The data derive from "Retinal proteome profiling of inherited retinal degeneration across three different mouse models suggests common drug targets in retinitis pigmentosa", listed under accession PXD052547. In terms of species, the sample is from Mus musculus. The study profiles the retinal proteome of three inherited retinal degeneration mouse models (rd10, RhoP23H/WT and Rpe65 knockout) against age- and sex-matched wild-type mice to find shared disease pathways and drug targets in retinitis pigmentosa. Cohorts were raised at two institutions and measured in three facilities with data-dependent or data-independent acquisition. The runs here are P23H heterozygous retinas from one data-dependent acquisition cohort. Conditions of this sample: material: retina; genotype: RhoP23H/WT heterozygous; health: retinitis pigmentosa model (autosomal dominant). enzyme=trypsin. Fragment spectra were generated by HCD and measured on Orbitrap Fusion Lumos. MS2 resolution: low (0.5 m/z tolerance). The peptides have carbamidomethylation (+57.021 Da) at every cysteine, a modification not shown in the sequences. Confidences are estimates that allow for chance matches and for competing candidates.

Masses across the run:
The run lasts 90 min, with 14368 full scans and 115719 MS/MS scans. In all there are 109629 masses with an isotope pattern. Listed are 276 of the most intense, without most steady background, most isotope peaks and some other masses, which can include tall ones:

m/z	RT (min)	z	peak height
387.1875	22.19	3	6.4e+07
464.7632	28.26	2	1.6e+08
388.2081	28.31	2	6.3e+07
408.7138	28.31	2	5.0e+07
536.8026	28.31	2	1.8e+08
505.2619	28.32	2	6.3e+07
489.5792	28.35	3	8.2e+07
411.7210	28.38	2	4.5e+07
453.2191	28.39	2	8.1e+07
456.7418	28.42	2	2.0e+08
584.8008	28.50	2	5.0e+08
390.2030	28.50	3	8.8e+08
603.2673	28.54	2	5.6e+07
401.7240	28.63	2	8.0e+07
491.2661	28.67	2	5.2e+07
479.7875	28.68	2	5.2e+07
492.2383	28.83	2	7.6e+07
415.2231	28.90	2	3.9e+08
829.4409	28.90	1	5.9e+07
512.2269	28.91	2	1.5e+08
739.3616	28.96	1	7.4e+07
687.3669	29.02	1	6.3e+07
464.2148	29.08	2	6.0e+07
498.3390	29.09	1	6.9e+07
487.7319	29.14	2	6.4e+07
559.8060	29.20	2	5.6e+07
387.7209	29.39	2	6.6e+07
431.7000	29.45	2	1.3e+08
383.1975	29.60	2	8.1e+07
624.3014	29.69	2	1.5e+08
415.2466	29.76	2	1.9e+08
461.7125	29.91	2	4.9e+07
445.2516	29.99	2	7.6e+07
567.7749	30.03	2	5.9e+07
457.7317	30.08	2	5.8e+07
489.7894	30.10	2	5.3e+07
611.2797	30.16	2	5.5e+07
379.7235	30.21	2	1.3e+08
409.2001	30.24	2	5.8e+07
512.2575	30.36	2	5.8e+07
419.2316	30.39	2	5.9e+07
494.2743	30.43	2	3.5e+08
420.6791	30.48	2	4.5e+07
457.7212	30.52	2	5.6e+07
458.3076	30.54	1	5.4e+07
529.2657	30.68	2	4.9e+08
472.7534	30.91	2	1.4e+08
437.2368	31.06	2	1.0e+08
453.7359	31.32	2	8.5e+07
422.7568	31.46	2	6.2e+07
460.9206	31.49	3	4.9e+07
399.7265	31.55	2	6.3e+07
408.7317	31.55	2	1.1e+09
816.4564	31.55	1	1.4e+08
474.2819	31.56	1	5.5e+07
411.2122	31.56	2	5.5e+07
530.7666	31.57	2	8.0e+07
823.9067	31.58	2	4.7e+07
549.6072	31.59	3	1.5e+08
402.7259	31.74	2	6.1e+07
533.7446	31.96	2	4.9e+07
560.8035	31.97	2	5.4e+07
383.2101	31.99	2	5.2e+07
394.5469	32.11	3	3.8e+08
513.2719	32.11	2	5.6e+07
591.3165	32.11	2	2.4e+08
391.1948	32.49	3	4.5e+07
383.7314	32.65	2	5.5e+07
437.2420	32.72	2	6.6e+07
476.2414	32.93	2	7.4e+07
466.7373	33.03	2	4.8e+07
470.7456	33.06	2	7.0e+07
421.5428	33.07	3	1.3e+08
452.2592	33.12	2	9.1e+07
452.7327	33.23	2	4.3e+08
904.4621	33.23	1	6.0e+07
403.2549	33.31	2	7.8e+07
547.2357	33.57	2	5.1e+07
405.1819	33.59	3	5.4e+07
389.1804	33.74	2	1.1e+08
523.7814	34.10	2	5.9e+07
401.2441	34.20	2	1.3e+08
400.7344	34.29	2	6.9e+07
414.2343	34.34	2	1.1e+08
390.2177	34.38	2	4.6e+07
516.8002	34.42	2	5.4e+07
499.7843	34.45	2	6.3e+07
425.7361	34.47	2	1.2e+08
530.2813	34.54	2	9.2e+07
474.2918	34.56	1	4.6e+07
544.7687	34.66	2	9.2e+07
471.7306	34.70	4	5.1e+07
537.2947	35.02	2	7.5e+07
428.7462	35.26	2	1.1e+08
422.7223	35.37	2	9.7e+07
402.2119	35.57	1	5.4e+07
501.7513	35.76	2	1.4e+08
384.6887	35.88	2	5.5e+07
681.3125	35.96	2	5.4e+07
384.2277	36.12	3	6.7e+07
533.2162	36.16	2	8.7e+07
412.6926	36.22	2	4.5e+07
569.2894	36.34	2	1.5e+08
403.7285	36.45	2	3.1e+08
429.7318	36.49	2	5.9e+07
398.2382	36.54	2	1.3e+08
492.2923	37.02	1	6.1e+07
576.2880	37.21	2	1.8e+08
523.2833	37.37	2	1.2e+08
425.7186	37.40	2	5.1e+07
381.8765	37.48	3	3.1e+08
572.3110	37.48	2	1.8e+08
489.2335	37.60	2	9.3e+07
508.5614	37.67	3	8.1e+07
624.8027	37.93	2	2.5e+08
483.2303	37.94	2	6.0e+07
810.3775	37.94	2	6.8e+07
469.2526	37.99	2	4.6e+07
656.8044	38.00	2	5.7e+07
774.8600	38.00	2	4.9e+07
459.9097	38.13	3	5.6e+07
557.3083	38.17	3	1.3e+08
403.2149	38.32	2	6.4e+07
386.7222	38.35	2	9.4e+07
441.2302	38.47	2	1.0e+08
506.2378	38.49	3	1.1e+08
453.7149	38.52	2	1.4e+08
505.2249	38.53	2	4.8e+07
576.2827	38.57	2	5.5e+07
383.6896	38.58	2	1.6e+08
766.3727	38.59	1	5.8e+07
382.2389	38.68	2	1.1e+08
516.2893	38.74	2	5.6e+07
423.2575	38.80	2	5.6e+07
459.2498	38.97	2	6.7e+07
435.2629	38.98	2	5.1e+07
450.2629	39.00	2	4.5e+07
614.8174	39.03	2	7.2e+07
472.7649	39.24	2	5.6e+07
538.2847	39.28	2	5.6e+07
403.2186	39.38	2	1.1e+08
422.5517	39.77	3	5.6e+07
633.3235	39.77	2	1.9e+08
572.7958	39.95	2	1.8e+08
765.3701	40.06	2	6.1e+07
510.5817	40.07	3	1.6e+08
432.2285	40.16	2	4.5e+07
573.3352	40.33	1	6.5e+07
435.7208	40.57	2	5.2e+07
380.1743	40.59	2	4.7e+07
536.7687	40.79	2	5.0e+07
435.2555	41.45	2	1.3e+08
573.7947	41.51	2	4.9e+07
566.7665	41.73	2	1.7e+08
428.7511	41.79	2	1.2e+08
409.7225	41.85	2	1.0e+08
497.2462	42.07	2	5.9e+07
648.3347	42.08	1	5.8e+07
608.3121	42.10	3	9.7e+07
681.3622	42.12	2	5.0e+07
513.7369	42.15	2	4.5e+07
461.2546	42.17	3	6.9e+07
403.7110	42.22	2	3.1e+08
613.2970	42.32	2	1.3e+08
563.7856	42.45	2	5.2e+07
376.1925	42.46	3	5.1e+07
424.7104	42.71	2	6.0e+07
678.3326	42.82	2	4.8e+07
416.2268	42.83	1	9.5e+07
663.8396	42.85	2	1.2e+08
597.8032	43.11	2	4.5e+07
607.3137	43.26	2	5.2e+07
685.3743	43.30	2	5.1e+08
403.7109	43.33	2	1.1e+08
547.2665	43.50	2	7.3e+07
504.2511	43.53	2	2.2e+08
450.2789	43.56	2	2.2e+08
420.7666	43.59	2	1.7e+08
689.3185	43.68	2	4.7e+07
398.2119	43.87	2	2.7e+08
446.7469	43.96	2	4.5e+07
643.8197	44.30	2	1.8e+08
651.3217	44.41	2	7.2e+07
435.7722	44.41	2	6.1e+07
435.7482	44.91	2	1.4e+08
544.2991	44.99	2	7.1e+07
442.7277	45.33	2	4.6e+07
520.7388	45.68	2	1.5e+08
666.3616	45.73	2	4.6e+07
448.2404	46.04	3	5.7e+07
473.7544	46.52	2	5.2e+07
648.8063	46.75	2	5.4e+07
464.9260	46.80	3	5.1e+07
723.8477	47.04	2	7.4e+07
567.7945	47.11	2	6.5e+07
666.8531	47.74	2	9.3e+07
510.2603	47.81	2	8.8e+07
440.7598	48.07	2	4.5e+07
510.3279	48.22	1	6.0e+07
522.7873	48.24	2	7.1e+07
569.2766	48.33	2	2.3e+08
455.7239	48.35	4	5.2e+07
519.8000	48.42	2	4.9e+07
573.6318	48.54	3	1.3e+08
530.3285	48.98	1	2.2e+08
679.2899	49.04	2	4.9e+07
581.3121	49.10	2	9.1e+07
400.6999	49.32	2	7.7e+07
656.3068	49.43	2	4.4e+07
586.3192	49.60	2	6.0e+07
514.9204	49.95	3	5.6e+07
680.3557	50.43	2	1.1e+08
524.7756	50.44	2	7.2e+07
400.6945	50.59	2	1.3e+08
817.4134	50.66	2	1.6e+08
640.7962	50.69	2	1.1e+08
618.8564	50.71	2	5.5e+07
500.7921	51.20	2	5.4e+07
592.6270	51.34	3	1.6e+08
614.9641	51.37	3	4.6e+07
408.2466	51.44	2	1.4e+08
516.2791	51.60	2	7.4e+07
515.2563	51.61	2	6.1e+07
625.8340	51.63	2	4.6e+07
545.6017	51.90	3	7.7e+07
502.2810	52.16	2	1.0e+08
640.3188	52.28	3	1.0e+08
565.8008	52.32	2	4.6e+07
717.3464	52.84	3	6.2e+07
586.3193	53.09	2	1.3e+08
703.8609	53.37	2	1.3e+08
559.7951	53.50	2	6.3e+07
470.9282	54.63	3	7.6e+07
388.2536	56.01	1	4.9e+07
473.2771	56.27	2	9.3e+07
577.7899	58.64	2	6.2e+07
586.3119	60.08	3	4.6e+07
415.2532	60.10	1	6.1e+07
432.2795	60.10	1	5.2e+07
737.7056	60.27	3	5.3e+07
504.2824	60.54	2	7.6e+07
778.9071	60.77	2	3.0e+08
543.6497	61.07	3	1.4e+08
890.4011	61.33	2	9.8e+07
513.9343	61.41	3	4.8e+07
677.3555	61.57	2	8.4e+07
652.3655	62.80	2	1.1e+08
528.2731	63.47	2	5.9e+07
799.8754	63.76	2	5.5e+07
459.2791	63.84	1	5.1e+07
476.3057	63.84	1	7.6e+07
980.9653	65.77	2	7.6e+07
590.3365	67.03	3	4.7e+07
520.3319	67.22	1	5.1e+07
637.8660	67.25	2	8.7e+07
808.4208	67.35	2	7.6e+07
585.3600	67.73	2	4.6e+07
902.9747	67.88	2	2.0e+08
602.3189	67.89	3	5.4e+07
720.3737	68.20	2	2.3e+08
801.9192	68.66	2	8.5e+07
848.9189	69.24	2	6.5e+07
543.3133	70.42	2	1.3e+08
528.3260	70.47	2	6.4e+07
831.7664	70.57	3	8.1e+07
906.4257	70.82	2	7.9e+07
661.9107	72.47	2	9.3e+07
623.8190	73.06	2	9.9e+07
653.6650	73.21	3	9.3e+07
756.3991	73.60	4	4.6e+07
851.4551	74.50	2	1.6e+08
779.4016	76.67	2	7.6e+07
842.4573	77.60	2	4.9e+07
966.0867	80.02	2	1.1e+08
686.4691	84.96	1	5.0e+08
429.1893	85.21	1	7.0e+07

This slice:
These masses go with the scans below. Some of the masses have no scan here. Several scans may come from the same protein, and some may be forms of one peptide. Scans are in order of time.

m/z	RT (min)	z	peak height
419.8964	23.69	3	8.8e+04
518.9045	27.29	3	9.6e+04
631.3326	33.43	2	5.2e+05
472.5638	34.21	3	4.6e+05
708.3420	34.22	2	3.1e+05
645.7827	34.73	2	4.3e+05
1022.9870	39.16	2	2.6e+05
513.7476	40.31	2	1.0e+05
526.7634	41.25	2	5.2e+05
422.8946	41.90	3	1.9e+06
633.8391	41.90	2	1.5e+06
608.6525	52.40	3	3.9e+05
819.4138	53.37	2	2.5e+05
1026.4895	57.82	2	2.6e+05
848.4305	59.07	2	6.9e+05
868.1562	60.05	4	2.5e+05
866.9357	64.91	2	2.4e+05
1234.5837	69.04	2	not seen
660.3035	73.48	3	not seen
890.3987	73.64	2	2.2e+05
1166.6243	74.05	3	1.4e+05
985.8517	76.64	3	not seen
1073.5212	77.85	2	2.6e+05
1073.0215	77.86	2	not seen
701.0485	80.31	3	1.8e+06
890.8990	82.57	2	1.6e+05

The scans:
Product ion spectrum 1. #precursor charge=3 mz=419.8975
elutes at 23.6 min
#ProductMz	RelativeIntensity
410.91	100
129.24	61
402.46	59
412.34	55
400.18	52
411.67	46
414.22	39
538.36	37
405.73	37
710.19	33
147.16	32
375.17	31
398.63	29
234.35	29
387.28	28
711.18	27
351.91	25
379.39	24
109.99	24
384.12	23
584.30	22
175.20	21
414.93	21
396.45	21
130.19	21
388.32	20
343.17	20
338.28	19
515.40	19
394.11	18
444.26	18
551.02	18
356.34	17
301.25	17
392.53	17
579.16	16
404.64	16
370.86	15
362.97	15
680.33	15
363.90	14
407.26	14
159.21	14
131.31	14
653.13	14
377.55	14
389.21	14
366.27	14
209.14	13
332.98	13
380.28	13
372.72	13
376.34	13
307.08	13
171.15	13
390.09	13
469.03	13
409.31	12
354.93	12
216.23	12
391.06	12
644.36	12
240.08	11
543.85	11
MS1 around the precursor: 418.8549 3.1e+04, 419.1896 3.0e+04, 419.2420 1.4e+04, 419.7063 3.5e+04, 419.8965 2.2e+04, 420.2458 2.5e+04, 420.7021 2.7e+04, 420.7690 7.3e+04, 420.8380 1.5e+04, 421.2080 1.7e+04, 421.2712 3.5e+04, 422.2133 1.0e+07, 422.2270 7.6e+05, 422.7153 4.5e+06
Likeliest peptide: AVATTAVEGVPSR (prob. 0.90)
Assigned peaks: 414.22 prec-H2O+++; 175.20 y1+; 343.17 b4+; 515.40 y5+ or b6+; 444.26 b5+; 171.15 b2+; 644.36 y6+

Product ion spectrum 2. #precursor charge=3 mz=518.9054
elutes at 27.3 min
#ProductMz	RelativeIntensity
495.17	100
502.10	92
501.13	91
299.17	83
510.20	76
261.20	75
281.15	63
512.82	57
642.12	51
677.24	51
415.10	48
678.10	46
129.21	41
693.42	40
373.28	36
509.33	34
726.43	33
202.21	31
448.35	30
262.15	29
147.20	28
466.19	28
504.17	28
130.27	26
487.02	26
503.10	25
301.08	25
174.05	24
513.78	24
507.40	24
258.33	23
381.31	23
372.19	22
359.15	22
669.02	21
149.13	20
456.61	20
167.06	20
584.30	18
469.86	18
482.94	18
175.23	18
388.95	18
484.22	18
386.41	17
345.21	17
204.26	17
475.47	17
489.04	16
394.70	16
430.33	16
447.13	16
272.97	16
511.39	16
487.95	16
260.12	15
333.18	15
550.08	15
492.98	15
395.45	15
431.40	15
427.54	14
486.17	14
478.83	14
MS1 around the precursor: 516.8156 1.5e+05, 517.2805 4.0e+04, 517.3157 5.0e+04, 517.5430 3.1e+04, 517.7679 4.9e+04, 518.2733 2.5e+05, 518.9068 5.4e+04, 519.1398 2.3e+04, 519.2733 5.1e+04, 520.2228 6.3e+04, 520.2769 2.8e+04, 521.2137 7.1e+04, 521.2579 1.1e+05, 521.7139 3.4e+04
Likeliest peptide: NSADCATDNPKPHK (prob. 0.99)
Assigned peaks: 642.12 y11++; 677.24 y12++; 129.21 y1-H2O+; 509.33 y4+; 202.21 b2+; 147.20 y1+; 381.31 y3+; 584.30 y10++; 475.47 b9++

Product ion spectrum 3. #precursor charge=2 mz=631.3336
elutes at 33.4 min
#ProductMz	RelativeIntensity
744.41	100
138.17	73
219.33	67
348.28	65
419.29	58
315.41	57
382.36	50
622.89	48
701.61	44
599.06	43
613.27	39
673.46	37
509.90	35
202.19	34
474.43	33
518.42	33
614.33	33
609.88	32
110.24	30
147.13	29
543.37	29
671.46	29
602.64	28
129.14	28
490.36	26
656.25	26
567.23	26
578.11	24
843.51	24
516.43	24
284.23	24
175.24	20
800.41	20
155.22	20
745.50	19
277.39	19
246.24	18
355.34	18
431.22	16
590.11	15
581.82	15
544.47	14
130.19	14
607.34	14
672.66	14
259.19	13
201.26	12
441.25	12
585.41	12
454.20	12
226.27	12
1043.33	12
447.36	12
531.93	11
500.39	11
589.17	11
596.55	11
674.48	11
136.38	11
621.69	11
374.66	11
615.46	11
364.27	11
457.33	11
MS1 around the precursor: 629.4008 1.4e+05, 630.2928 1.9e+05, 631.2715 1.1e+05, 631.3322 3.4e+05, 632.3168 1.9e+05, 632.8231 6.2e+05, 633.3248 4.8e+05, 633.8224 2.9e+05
Likeliest peptide: AM[+15.9949]EAVAAQGK[+43.0058]VK (prob. 0.85) / other (prob. 0.15)
Assigned peaks: 744.41 y7+; 219.33 b2+; 348.28 b3+; 419.29 b4+; 673.46 y6+; 474.43 y4+; 518.42 b5+; 147.13 y1+; 602.64 y5+; 129.14 y1-H2O+; 490.36 a5+; 843.51 y8+; 745.50 y7+ M+1; 246.24 y2+; 201.26 b2-H2O+; 585.41 y5-NH3+; 500.39 b5-H2O+; 674.48 y6+ M+1; 457.33 y4-NH3+

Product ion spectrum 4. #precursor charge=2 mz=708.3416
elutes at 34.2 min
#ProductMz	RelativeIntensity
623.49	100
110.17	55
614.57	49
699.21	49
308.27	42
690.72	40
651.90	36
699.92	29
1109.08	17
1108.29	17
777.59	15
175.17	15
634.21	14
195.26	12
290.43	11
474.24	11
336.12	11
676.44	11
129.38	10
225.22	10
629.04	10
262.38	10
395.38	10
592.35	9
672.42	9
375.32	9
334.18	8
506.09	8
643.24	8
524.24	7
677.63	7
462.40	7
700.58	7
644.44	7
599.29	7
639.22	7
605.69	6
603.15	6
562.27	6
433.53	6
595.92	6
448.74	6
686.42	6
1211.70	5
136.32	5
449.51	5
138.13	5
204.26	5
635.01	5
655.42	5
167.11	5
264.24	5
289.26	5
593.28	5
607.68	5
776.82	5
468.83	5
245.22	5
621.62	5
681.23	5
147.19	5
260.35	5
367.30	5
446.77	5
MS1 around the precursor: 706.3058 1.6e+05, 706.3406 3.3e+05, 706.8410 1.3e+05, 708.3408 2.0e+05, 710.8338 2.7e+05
Likeliest peptide: LGHSEDSSEVLSR (prob. 0.99)
Assigned peaks: 623.49 y11++; 110.17 H immonium; 614.57 y11-H2O++; 699.21 prec-H2O++; 308.27 b3+; 690.72 y6+; 651.90 y12++; 777.59 y7+; 175.17 y1+; 290.43 b3-H2O+; 474.24 y4+; 262.38 y2+; 395.38 b4+; 672.42 y6-H2O+; 375.32 y3+; 524.24 b5+; 639.22 b6+; 245.22 y2-NH3+; 367.30 a4+; 446.77 y8++

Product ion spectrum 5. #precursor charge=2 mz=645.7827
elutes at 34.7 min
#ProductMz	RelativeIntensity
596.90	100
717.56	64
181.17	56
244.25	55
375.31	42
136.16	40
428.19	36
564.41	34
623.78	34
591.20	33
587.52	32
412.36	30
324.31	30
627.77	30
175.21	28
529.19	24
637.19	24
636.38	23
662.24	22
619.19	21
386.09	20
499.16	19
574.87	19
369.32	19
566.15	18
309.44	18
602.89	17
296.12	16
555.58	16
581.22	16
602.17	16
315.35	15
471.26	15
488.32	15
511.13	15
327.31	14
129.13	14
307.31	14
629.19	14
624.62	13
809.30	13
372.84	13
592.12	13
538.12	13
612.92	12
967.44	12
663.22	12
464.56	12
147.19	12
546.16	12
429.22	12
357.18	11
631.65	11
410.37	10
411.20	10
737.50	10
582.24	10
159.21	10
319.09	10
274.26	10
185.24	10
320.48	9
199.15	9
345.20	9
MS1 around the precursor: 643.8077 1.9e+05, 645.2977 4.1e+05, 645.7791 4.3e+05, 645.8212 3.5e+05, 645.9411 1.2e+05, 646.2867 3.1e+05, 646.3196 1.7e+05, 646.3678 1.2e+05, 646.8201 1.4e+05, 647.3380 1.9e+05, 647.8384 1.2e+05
Likeliest peptide: YCSAFAYGHSK (prob. 0.99)
Assigned peaks: 428.19 y4+; 564.41 y10++; 591.20 y5+; 324.31 b2+; 662.24 y6+; 296.12 a2+ or y5++; 129.13 y1-H2O+; 629.19 b5+; 809.30 y7+; 592.12 y5+ M+1; 967.44 y9+; 663.22 y6+ M+1; 147.19 y1+; 429.22 y4+ M+1

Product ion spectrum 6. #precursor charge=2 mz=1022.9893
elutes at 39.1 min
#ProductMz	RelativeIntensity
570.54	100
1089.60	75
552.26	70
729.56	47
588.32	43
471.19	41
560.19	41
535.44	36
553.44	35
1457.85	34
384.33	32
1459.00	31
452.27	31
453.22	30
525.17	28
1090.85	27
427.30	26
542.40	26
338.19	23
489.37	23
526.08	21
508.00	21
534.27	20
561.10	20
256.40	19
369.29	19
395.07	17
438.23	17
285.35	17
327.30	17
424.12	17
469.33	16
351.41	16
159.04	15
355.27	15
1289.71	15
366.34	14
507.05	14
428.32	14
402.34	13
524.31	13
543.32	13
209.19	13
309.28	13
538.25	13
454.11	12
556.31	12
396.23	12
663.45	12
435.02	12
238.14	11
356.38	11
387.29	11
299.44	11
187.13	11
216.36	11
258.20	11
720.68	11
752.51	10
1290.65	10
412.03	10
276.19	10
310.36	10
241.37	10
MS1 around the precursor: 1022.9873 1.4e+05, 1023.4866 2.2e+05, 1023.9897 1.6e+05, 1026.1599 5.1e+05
Likeliest peptide: GEGGTSVPASLPGGSKEEEEK (prob. 0.90)
Assigned peaks: 1089.60 y10+; 729.56 y14++; 588.32 b7+; 471.19 b6-H2O+; 1457.85 y14+; 384.33 b5-H2O+; 1459.00 y14+ M+1; 489.37 b6+; 534.27 y4+; 1289.71 y12+; 402.34 b5+; 663.45 y5+; 387.29 y3-H2O+; 187.13 b2+; 258.20 y2-H2O+; 1290.65 y12+ M+1; 276.19 y2+

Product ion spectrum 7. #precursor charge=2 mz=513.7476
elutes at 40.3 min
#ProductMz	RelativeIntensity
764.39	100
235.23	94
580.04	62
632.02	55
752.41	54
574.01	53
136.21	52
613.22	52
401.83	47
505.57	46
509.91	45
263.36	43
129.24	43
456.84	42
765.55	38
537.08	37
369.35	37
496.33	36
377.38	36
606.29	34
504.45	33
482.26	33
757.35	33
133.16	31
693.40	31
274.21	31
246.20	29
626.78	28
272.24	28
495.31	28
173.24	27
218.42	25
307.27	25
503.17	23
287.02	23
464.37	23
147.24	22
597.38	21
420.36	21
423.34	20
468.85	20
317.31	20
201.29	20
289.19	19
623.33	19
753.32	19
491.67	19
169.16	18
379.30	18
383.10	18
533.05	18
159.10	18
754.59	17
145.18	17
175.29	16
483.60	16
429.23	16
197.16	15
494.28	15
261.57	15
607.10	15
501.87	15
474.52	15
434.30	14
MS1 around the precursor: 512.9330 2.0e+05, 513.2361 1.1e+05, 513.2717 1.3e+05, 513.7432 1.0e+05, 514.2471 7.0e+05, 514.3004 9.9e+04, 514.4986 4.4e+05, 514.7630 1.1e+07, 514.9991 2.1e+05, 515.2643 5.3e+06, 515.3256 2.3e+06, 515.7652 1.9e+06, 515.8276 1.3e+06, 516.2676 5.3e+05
Likeliest peptide: YVACVCVR (prob. 0.98)
Assigned peaks: 764.39 y6+; 235.23 a2+; 263.36 b2+; 765.55 y6+ M+1; 693.40 y5+; 274.21 y2+; 175.29 y1+; 494.28 b4+; 434.30 y3+

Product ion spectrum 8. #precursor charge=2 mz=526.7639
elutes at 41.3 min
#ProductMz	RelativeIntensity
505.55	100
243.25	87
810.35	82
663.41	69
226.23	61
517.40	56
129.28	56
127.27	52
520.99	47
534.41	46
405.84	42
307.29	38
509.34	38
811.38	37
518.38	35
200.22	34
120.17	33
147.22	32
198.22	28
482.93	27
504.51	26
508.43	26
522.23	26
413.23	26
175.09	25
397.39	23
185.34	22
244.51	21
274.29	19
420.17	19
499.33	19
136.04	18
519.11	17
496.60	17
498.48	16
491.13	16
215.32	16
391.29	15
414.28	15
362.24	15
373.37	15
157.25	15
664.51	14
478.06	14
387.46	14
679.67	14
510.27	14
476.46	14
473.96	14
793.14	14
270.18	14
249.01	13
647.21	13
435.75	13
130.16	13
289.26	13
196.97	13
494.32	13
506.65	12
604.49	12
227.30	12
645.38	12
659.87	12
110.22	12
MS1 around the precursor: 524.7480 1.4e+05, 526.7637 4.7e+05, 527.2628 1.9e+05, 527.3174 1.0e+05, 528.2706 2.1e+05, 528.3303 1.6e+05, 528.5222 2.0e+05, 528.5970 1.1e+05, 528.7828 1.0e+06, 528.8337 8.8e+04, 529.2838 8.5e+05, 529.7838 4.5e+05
Likeliest peptide: AK[+43.0058]FENLCK (prob. 0.90)
Assigned peaks: 243.25 b2+; 810.35 y6+; 663.41 y5+; 226.23 b2-NH3+; 129.28 y1-H2O+; 534.41 y4+; 405.84 y6++; 307.29 y2+; 811.38 y6+ M+1; 120.17 F immonium; 147.22 y1+; 420.17 y3+; 215.32 a2+; 362.24 a3+; 373.37 b3-NH3+; 664.51 y5+ M+1; 289.26 y2-H2O+; 645.38 y5-H2O+

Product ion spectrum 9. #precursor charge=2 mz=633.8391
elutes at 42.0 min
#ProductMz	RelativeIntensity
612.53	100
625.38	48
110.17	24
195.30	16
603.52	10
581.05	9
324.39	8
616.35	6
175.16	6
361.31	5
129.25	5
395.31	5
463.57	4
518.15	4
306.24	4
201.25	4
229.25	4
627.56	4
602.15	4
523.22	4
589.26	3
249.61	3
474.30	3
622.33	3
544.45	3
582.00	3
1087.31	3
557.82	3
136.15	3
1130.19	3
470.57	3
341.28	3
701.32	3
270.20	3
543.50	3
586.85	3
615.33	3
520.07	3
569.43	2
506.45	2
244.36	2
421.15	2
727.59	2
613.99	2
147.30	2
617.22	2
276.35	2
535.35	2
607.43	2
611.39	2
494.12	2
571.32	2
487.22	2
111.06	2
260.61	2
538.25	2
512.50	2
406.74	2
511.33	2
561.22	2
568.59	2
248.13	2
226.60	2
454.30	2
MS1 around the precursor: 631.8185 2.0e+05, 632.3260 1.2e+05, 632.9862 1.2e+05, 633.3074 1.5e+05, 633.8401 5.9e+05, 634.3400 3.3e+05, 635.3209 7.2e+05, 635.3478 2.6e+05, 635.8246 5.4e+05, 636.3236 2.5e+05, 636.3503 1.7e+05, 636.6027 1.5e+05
Likeliest peptide: HGEAQVK[+43.0058]IWR (prob. 0.90)
Assigned peaks: 195.30 b2+; 324.39 b3+; 175.16 y1+; 361.31 y2+; 395.31 b4+; 306.24 b3-H2O+; 523.22 b5+; 474.30 y3+; 622.33 b6+; 727.59 y5-NH3+

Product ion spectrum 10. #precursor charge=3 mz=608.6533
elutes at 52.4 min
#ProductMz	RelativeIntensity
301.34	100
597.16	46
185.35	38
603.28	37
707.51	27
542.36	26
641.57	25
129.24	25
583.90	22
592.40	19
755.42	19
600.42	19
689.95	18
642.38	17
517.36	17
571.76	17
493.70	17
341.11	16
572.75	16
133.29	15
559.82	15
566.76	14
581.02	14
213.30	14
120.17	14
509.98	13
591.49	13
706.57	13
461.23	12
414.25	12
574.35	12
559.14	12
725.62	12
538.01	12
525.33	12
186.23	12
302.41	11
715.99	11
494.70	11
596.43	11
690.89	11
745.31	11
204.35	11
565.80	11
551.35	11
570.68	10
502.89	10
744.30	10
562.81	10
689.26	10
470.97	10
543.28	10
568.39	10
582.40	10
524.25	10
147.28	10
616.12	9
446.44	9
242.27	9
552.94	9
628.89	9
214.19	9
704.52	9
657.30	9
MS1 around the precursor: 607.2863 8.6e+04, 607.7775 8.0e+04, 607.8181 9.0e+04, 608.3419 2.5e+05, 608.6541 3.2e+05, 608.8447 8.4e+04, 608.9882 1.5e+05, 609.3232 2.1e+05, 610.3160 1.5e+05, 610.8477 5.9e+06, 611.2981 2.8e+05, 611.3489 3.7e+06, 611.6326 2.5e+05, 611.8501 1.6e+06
Likeliest peptide: KFFAGGVCTTNVQIPGK (prob. 0.99)
Assigned peaks: 301.34 y3+; 707.51 b7+; 542.36 y5+; 641.57 y6+; 592.40 b11++; 755.42 y7+; 120.17 F immonium; 414.25 y4+; 204.35 y2+; 551.35 b5+; 543.28 y5+ M+1; 147.28 y1+

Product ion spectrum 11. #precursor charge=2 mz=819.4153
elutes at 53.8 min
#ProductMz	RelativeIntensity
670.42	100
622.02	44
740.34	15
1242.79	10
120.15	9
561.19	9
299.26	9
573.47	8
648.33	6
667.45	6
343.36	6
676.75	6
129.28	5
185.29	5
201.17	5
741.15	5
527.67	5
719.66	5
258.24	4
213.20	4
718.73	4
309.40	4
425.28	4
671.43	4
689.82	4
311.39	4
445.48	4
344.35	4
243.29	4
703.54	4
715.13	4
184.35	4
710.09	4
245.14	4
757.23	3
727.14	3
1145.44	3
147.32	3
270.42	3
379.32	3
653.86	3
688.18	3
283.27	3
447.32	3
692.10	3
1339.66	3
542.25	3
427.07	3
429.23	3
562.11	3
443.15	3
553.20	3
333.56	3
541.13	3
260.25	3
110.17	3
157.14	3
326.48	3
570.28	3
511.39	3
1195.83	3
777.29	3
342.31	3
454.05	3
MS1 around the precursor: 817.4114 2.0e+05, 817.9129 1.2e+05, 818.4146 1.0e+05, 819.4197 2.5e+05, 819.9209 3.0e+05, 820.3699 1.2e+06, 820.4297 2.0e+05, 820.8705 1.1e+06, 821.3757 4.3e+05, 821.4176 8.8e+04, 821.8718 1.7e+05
Likeliest peptide: LANPPPMVEGEGLASR (prob. 0.70) / other (prob. 0.30)
Assigned peaks: 670.42 y13++; 622.02 y12++; 1242.79 y12+; 299.26 b3+; 185.29 b2+; 703.54 b7-H2O+; 379.32 b4-NH3+; 1339.66 y13+

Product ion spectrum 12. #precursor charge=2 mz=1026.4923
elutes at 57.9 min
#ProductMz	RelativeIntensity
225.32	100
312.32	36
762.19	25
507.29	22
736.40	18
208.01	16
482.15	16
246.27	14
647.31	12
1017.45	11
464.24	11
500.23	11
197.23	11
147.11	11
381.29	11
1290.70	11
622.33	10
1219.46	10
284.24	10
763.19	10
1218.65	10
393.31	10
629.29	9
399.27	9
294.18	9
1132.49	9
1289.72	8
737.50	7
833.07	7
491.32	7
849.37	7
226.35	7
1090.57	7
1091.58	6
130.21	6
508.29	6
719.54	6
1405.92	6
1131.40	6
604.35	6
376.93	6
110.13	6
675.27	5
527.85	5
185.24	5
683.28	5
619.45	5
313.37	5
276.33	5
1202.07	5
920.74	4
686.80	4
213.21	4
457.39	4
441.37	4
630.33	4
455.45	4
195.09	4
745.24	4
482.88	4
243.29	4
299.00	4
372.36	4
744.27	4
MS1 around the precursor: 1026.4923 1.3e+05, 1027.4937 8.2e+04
Likeliest peptide: not identified

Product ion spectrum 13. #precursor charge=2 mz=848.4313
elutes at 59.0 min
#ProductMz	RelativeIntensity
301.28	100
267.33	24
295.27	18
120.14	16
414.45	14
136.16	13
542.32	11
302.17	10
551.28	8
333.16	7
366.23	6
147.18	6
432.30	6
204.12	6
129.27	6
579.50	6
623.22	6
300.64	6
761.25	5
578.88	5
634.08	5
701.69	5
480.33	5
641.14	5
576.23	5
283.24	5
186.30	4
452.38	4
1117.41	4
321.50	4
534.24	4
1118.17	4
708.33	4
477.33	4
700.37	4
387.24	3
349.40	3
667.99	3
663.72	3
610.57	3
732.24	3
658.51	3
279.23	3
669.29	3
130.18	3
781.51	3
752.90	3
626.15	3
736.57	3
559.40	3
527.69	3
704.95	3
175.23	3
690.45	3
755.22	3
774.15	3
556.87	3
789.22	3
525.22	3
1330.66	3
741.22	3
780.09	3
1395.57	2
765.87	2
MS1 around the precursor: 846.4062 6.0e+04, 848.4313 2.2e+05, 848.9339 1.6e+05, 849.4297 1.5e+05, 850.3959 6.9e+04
Compared with scan 10, this peptide measures about 128.09 Da lighter. Shared peaks include scan 10's y1+, y2+, y3+, y4+ and y5+. Shifted by that mass: scan 10's b7+ to 579.50 (b6+ here).
Likeliest peptide: FFAGGVCTTNVQIPGK (prob. 0.99)
Assigned peaks: 301.28 y3+; 267.33 a2+; 295.27 b2+; 414.45 y4+; 542.32 y5+; 551.28 a6+; 366.23 b3+; 147.18 y1+; 204.12 y2+; 129.27 y1-H2O+; 579.50 b6+; 480.33 b5+; 283.24 y3-H2O+; 186.30 y2-H2O+; 452.38 a5+; 559.40 y10++; 1330.66 y13+; 1395.57 b13+

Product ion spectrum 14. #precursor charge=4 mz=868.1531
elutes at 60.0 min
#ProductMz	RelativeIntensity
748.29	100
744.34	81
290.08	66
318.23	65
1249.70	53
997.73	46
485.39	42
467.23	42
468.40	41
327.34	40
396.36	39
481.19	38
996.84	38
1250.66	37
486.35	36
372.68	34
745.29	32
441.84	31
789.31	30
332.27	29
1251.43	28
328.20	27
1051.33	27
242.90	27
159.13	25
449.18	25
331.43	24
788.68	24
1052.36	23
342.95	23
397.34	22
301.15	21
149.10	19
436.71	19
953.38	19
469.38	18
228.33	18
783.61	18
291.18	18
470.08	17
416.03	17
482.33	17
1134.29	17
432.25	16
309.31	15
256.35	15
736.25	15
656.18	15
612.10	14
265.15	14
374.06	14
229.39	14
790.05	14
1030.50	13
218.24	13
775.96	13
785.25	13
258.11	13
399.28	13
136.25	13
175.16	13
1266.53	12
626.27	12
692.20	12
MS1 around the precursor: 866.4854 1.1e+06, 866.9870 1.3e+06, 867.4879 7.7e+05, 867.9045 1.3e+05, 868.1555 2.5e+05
Likeliest peptide: WMYPGDGPLQSNDKEQLQAGWSVHPGAQ[+0.9840]TDR (prob. 0.25) / WMYPGDGPLQSNDKEQLQAGWSVHPGAQTDR selected as M+1 (prob. 0.20) / WMYPGDGPLQSN[+0.9840]DKEQLQAGWSVHPGAQTDR (prob. 0.10) / WMYPGDGPLQSNDKEQLQ[+0.9840]AGWSVHPGAQTDR (prob. 0.05) / other (prob. 0.40)
Assigned peaks, assuming the first: 290.08 y2+; 318.23 b2+; 481.19 b3+; 441.84 y8++; 789.31 b7-H2O+; 159.13 W immonium; 374.06 y3-NH3+; 775.96 y21+++; 136.25 Y immonium; 175.16 y1+

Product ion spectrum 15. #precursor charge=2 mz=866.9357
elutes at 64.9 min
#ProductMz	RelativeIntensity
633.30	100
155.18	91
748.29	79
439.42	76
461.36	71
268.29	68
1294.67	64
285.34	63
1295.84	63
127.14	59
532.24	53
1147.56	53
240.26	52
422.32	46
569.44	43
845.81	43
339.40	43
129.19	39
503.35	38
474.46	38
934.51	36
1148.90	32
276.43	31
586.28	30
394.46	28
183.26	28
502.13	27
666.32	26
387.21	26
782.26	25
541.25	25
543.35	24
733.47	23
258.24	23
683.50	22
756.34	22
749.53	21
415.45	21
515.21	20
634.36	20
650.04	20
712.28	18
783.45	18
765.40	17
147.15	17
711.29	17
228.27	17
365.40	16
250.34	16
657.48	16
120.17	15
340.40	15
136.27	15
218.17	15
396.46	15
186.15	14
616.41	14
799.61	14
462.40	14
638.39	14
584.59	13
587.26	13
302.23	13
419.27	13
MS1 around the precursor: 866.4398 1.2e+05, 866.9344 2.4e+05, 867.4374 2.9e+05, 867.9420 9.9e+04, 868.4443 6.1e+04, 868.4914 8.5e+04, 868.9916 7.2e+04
Likeliest peptide: GPIK[+43.0058]FNVWDTAGQEK (prob. 0.90)
Assigned peaks: 633.30 y6+; 155.18 b2+; 748.29 y7+; 439.42 b4+; 461.36 y4+; 268.29 b3+; 1294.67 y11+; 1295.84 y11+ M+1; 127.14 a2+; 532.24 y5+; 1147.56 y10+; 240.26 a3+; 422.32 b4-NH3+; 569.44 b5-NH3+; 129.19 y1-H2O+; 934.51 y8+; 276.43 y2+; 586.28 b5+; 387.21 y3-NH3+; 733.47 y12++; 258.24 y2-H2O+; 683.50 b6-NH3+; 515.21 y5-NH3+; 634.36 y6+ M+1; 147.15 y1+; 250.34 b3-H2O+; 120.17 F immonium; 616.41 y6-NH3+; 799.61 b7+; 462.40 y4+ M+1; 587.26 b5+ M+1

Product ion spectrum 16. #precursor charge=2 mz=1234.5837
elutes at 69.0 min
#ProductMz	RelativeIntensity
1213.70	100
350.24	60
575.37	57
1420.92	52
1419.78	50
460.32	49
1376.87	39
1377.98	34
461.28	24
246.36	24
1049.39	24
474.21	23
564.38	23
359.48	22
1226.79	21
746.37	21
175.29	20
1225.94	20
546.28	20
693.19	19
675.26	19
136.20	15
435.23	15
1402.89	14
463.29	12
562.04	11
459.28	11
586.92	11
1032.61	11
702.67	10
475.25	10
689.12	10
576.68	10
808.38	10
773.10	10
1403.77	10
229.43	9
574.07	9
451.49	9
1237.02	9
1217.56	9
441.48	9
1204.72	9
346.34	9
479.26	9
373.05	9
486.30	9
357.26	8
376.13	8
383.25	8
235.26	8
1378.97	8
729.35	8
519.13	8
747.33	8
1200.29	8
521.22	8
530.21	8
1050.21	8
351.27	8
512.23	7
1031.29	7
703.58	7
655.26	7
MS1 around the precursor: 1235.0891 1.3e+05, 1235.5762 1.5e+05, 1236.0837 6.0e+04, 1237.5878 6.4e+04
Likeliest peptide: YADLTEDQLPSCESLK[+43.0058]DTIAR (prob. 0.90)
Assigned peaks: 350.24 b3+; 575.37 y5+; 1420.92 y12+ M+1; 1419.78 y12+; 460.32 y4+; 246.36 y2+; 1049.39 b9+; 564.38 b5+; 359.48 y3+; 746.37 y6+; 175.29 y1+; 1225.94 prec-H2O++; 546.28 b5-H2O+; 693.19 b6+; 675.26 b6-H2O+; 435.23 a4+; 463.29 b4+; 1032.61 b9-NH3+; 808.38 b7+; 235.26 b2+; 747.33 y6+ M+1; 1050.21 b9+ M+1; 351.27 b3+ M+1; 1031.29 b9-H2O+

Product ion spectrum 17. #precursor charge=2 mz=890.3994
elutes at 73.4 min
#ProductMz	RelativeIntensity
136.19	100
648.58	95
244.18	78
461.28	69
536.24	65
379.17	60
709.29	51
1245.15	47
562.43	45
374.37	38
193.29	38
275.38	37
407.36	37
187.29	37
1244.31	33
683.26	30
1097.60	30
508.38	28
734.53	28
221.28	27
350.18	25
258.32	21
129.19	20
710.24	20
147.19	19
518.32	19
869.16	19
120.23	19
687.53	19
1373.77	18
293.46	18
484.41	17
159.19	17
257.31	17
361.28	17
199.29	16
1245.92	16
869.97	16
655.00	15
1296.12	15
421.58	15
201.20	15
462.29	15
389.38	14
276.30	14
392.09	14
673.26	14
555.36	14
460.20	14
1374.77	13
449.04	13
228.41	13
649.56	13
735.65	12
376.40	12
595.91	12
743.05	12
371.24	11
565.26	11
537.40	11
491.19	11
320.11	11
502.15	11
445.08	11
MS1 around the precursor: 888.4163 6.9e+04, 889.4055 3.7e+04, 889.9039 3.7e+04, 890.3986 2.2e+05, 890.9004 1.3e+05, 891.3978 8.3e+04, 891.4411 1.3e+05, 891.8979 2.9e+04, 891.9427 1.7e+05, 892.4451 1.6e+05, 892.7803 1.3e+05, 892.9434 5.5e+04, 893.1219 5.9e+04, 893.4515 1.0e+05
Likeliest peptide: DAGYEFDICFTSVQK (prob. 0.99)
Assigned peaks: 136.19 Y immonium; 244.18 b3+; 461.28 y4+; 536.24 b5+; 379.17 a4+; 709.29 y6+; 562.43 y5+; 374.37 y3+; 275.38 y2+; 407.36 b4+; 187.29 b2+; 683.26 b6+; 1097.60 y9+; 508.38 a5+; 258.32 y2-NH3+; 129.19 y1-H2O+; 710.24 y6+ M+1; 147.19 y1+; 518.32 b5-H2O+; 120.23 F immonium; 687.53 y11++; 1373.77 y11+; 159.19 a2+; 257.31 y2-H2O+; 462.29 y4+ M+1; 389.38 b4-H2O+; 1374.77 y11+ M+1; 537.40 b5+ M+1

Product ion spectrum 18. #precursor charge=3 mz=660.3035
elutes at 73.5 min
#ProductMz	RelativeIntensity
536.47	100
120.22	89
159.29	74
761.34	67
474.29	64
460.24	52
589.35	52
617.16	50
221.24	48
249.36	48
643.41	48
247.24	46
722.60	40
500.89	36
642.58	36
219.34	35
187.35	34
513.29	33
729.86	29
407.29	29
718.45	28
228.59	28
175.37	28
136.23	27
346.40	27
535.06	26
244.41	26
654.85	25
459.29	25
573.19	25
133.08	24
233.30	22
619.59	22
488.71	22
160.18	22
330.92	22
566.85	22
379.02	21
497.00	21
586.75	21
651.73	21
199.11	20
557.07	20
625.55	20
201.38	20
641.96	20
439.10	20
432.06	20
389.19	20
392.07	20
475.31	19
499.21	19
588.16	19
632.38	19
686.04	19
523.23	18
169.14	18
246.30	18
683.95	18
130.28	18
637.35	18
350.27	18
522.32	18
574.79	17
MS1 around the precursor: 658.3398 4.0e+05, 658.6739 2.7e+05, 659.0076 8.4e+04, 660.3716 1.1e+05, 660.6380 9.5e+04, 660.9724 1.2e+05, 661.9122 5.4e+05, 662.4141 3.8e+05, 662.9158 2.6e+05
Against scan 17, this peptide measures about 199.10 Da heavier. The peaks in common include that scan's b2+, b3+ and b4+. Moved by the same mass: scan 17's y1+ to 346.40 (y2+ here), y2+ to 474.29 (y3+ here), y5+ to 761.34 (y6+ here).
Likeliest peptide: DAGYEFDICFTSVQK[+43.0058]R (prob. 0.90)
Assigned peaks: 536.47 b9++ or b5+; 120.22 F immonium; 159.29 a2+; 761.34 y6+; 474.29 y3+; 722.60 y11++; 187.35 b2+; 407.29 b4+; 175.37 y1+; 136.23 Y immonium; 346.40 y2+; 535.06 y8++; 244.41 b3+; 475.31 y3+ M+1; 169.14 b2-H2O+

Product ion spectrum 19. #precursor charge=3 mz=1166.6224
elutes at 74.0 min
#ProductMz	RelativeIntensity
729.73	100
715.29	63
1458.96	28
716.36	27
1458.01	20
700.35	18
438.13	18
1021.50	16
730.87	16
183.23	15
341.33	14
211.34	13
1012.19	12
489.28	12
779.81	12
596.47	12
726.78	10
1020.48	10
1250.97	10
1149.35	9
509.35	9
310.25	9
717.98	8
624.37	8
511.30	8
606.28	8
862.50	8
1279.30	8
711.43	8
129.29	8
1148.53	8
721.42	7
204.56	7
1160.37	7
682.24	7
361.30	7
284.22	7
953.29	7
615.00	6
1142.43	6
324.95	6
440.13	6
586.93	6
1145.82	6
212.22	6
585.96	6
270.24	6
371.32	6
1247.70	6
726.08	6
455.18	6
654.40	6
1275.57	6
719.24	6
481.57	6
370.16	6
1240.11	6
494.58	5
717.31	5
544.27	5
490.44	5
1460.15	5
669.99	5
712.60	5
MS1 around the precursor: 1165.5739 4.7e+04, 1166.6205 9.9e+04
Likeliest peptide: IKQESNQIGPEGGILSSTTVPLVQASFPEGALTK selected as M+1 (prob. 0.75) / IKQESNQ[+0.9840]IGPEGGILSSTTVPLVQASFPEGALTK (prob. 0.05) / other (prob. 0.20)
Assigned peaks, assuming the first: 729.73 y14++; 715.29 y7+; 716.36 y7+ M+1; 700.35 b6+; 489.28 y5+; 726.78 b14++; 1020.48 y10+; 624.37 y12++; 862.50 y8+; 1148.53 y11+; 682.24 b6-H2O+; 361.30 y3+; 1247.70 y12+; 370.16 b3+; 669.99 b13++

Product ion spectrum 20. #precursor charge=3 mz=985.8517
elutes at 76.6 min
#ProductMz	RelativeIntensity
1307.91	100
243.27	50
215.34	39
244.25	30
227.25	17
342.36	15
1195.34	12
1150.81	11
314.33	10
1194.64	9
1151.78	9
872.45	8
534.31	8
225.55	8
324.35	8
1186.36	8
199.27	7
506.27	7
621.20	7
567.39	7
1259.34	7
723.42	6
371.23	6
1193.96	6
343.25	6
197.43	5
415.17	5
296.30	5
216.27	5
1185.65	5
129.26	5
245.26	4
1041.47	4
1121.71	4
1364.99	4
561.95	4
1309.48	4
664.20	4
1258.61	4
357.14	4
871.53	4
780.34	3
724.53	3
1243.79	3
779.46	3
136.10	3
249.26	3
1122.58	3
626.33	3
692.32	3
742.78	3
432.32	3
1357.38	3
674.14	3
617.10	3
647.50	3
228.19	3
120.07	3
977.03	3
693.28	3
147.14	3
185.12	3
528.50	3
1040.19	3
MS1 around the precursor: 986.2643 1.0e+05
Likeliest peptide: EIVPESGYSASIDEINEADLVRPLLPK selected as M+1 (prob. 0.50) / EIVPESGYSASIDEIN[+0.9840]EADLVRPLLPK (prob. 0.30) / other (prob. 0.20)
Assigned peaks, assuming the first: 243.27 b2+; 215.34 a2+; 227.25 y2-NH3+; 342.36 b3+; 1150.81 y21++; 314.33 a3+; 324.35 b3-H2O+; 567.39 y5+; 723.42 y6+; 129.26 y1-H2O+; 1121.71 y10+; 1364.99 y12+; 724.53 y6+ M+1; 136.10 Y immonium; 1122.58 y10+ M+1; 147.14 y1+

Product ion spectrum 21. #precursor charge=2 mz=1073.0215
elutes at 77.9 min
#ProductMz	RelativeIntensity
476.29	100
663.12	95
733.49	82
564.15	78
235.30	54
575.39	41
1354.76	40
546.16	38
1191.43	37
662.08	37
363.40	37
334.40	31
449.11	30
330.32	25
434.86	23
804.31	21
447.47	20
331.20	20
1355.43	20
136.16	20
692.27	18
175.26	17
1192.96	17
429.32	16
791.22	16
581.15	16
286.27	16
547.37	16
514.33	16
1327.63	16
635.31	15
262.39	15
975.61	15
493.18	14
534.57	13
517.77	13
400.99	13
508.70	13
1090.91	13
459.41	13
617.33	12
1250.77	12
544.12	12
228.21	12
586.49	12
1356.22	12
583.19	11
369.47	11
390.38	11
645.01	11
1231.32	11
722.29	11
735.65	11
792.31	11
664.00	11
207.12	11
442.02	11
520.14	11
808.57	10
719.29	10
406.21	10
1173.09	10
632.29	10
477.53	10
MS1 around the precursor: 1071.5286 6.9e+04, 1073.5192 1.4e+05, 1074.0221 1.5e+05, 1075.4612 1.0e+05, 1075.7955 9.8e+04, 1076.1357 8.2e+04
Likeliest peptide: YAVDDVQYTDEIASVLTSR (prob. 0.99)
Assigned peaks: 476.29 y4+; 663.12 b6+; 733.49 y7+; 564.15 b5+; 235.30 b2+; 575.39 y5+; 1354.76 y12+; 546.16 b5-H2O+ or y10++; 1191.43 y11+; 662.08 y6+; 363.40 y3+; 334.40 b3+; 449.11 b4+; 175.26 y1+; 791.22 b7+; 635.31 a6+; 262.39 y2+; 975.61 y9+; 792.31 b7+ M+1; 664.00 b6+ M+1; 207.12 a2+

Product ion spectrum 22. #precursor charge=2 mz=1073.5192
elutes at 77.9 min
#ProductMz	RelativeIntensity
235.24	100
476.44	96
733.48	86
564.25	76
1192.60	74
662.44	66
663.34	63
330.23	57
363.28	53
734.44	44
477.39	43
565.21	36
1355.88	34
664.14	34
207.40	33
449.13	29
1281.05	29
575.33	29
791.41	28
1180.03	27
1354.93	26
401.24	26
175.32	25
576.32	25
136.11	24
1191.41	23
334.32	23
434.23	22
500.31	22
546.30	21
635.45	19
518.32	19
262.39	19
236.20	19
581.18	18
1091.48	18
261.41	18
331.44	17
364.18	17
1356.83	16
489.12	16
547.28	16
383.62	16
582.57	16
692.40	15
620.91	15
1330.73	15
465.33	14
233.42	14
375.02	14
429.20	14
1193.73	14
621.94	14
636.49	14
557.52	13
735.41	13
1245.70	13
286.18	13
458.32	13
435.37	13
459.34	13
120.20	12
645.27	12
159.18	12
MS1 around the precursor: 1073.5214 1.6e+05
Likeliest peptide: YAVDDVQYTDEIASVLTSR selected as M+1 (prob. 0.85) / other (prob. 0.15)
Assigned peaks: 235.24 b2+; 476.44 y4+; 733.48 y7+; 564.25 b5+; 662.44 y6+; 363.28 y3+; 734.44 y7+ M+1; 565.21 b5+ M+1; 207.40 a2+; 449.13 b4+; 575.33 y5+; 791.41 b7+; 1354.93 y12+; 175.32 y1+; 334.32 b3+; 546.30 b5-H2O+; 635.45 a6+; 262.39 y2+; 364.18 y3+ M+1; 458.32 y4-H2O+; 645.27 b6-H2O+

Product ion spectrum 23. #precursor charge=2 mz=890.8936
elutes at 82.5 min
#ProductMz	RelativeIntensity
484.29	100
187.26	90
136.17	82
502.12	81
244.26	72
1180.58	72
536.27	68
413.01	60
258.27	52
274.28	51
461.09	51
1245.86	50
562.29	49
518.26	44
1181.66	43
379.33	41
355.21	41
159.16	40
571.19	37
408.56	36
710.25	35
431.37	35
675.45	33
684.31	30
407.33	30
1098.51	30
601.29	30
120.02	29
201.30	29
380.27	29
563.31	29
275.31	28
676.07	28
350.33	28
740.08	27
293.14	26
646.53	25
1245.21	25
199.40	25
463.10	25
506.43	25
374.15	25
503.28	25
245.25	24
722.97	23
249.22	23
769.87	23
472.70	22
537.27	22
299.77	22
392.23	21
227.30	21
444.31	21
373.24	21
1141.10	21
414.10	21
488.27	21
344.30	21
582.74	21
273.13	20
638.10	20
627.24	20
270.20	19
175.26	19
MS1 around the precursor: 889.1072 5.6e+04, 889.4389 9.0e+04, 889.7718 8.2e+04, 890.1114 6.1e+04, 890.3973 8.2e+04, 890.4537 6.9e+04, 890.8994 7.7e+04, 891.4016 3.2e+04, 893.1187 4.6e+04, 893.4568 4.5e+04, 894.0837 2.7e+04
Likeliest peptide: unknown

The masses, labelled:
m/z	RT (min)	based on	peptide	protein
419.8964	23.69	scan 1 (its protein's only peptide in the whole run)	AVATTAVEGVPSR	Shkbp1 (rests on one peptide)
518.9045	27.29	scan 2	NSADCATDNPKPHK	Atrx
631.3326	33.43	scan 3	AM[+15.9949]EAVAAQGK[+43.0058]VK	Pgam1
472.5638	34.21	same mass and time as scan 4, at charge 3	LGHSEDSSEVLSR	Lrit1
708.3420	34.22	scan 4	LGHSEDSSEVLSR	Lrit1
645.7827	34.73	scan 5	YCSAFAYGHSK	Rdh12
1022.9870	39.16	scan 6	GEGGTSVPASLPGGSKEEEEK	Znf385a
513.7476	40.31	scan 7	YVACVCVR	Lrit1
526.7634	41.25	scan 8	AK[+43.0058]FENLCK	Hsp90ab1
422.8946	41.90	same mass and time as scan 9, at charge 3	HGEAQVK[+43.0058]IWR	Pgam1
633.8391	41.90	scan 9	HGEAQVK[+43.0058]IWR	Pgam1
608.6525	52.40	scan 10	KFFAGGVCTTNVQIPGK	Rdh12
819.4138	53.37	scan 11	LANPPPMVEGEGLASR (uncertain)	Ank3, if the peptide is right
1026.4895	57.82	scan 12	no label	-
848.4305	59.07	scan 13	FFAGGVCTTNVQIPGK	Rdh12
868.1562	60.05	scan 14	WMYPGDGPLQSNDKEQLQAGWSVHPGAQ[+0.9840]TDR (only a guess)	Rph3a, if the peptide is right
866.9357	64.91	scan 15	GPIK[+43.0058]FNVWDTAGQEK	Ran (or a close relative)
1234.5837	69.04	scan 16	YADLTEDQLPSCESLK[+43.0058]DTIAR	Pgam1
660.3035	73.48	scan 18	DAGYEFDICFTSVQK[+43.0058]R	Pgam1
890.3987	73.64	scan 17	DAGYEFDICFTSVQK	Pgam1
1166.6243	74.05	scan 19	IKQESNQIGPEGGILSSTTVPLVQASFPEGALTK selected as M+1 (modification uncertain)	Ank3
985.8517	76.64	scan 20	EIVPESGYSASIDEINEADLVRPLLPK selected as M+1 (modification uncertain)	Son
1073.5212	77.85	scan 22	YAVDDVQYTDEIASVLTSR selected as M+1	Pepd
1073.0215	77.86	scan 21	YAVDDVQYTDEIASVLTSR	Pepd
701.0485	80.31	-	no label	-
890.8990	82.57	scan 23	no label	-

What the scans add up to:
- Scans 3, 9, 16, 17 and 18: 5 peptides of Phosphoglycerate mutase 1 (Pgam1, Q9DBJ1). These scans cover residues 47-62, 107-116, 142-162 and 242-253 of its 254 residues.
- Scans 4 and 7: 2 peptides of Leucine-rich repeat, immunoglobulin-like domain and transmembrane domain-containing protein 1 (Lrit1, Q8K099). These scans cover residues 495-502 and 578-590 of its 624 residues.
- Scans 5, 10 and 13: 3 peptides of Retinol dehydrogenase 12 (Rdh12, Q8BYK4). These scans cover residues 24-40 and 194-204 of its 316 residues.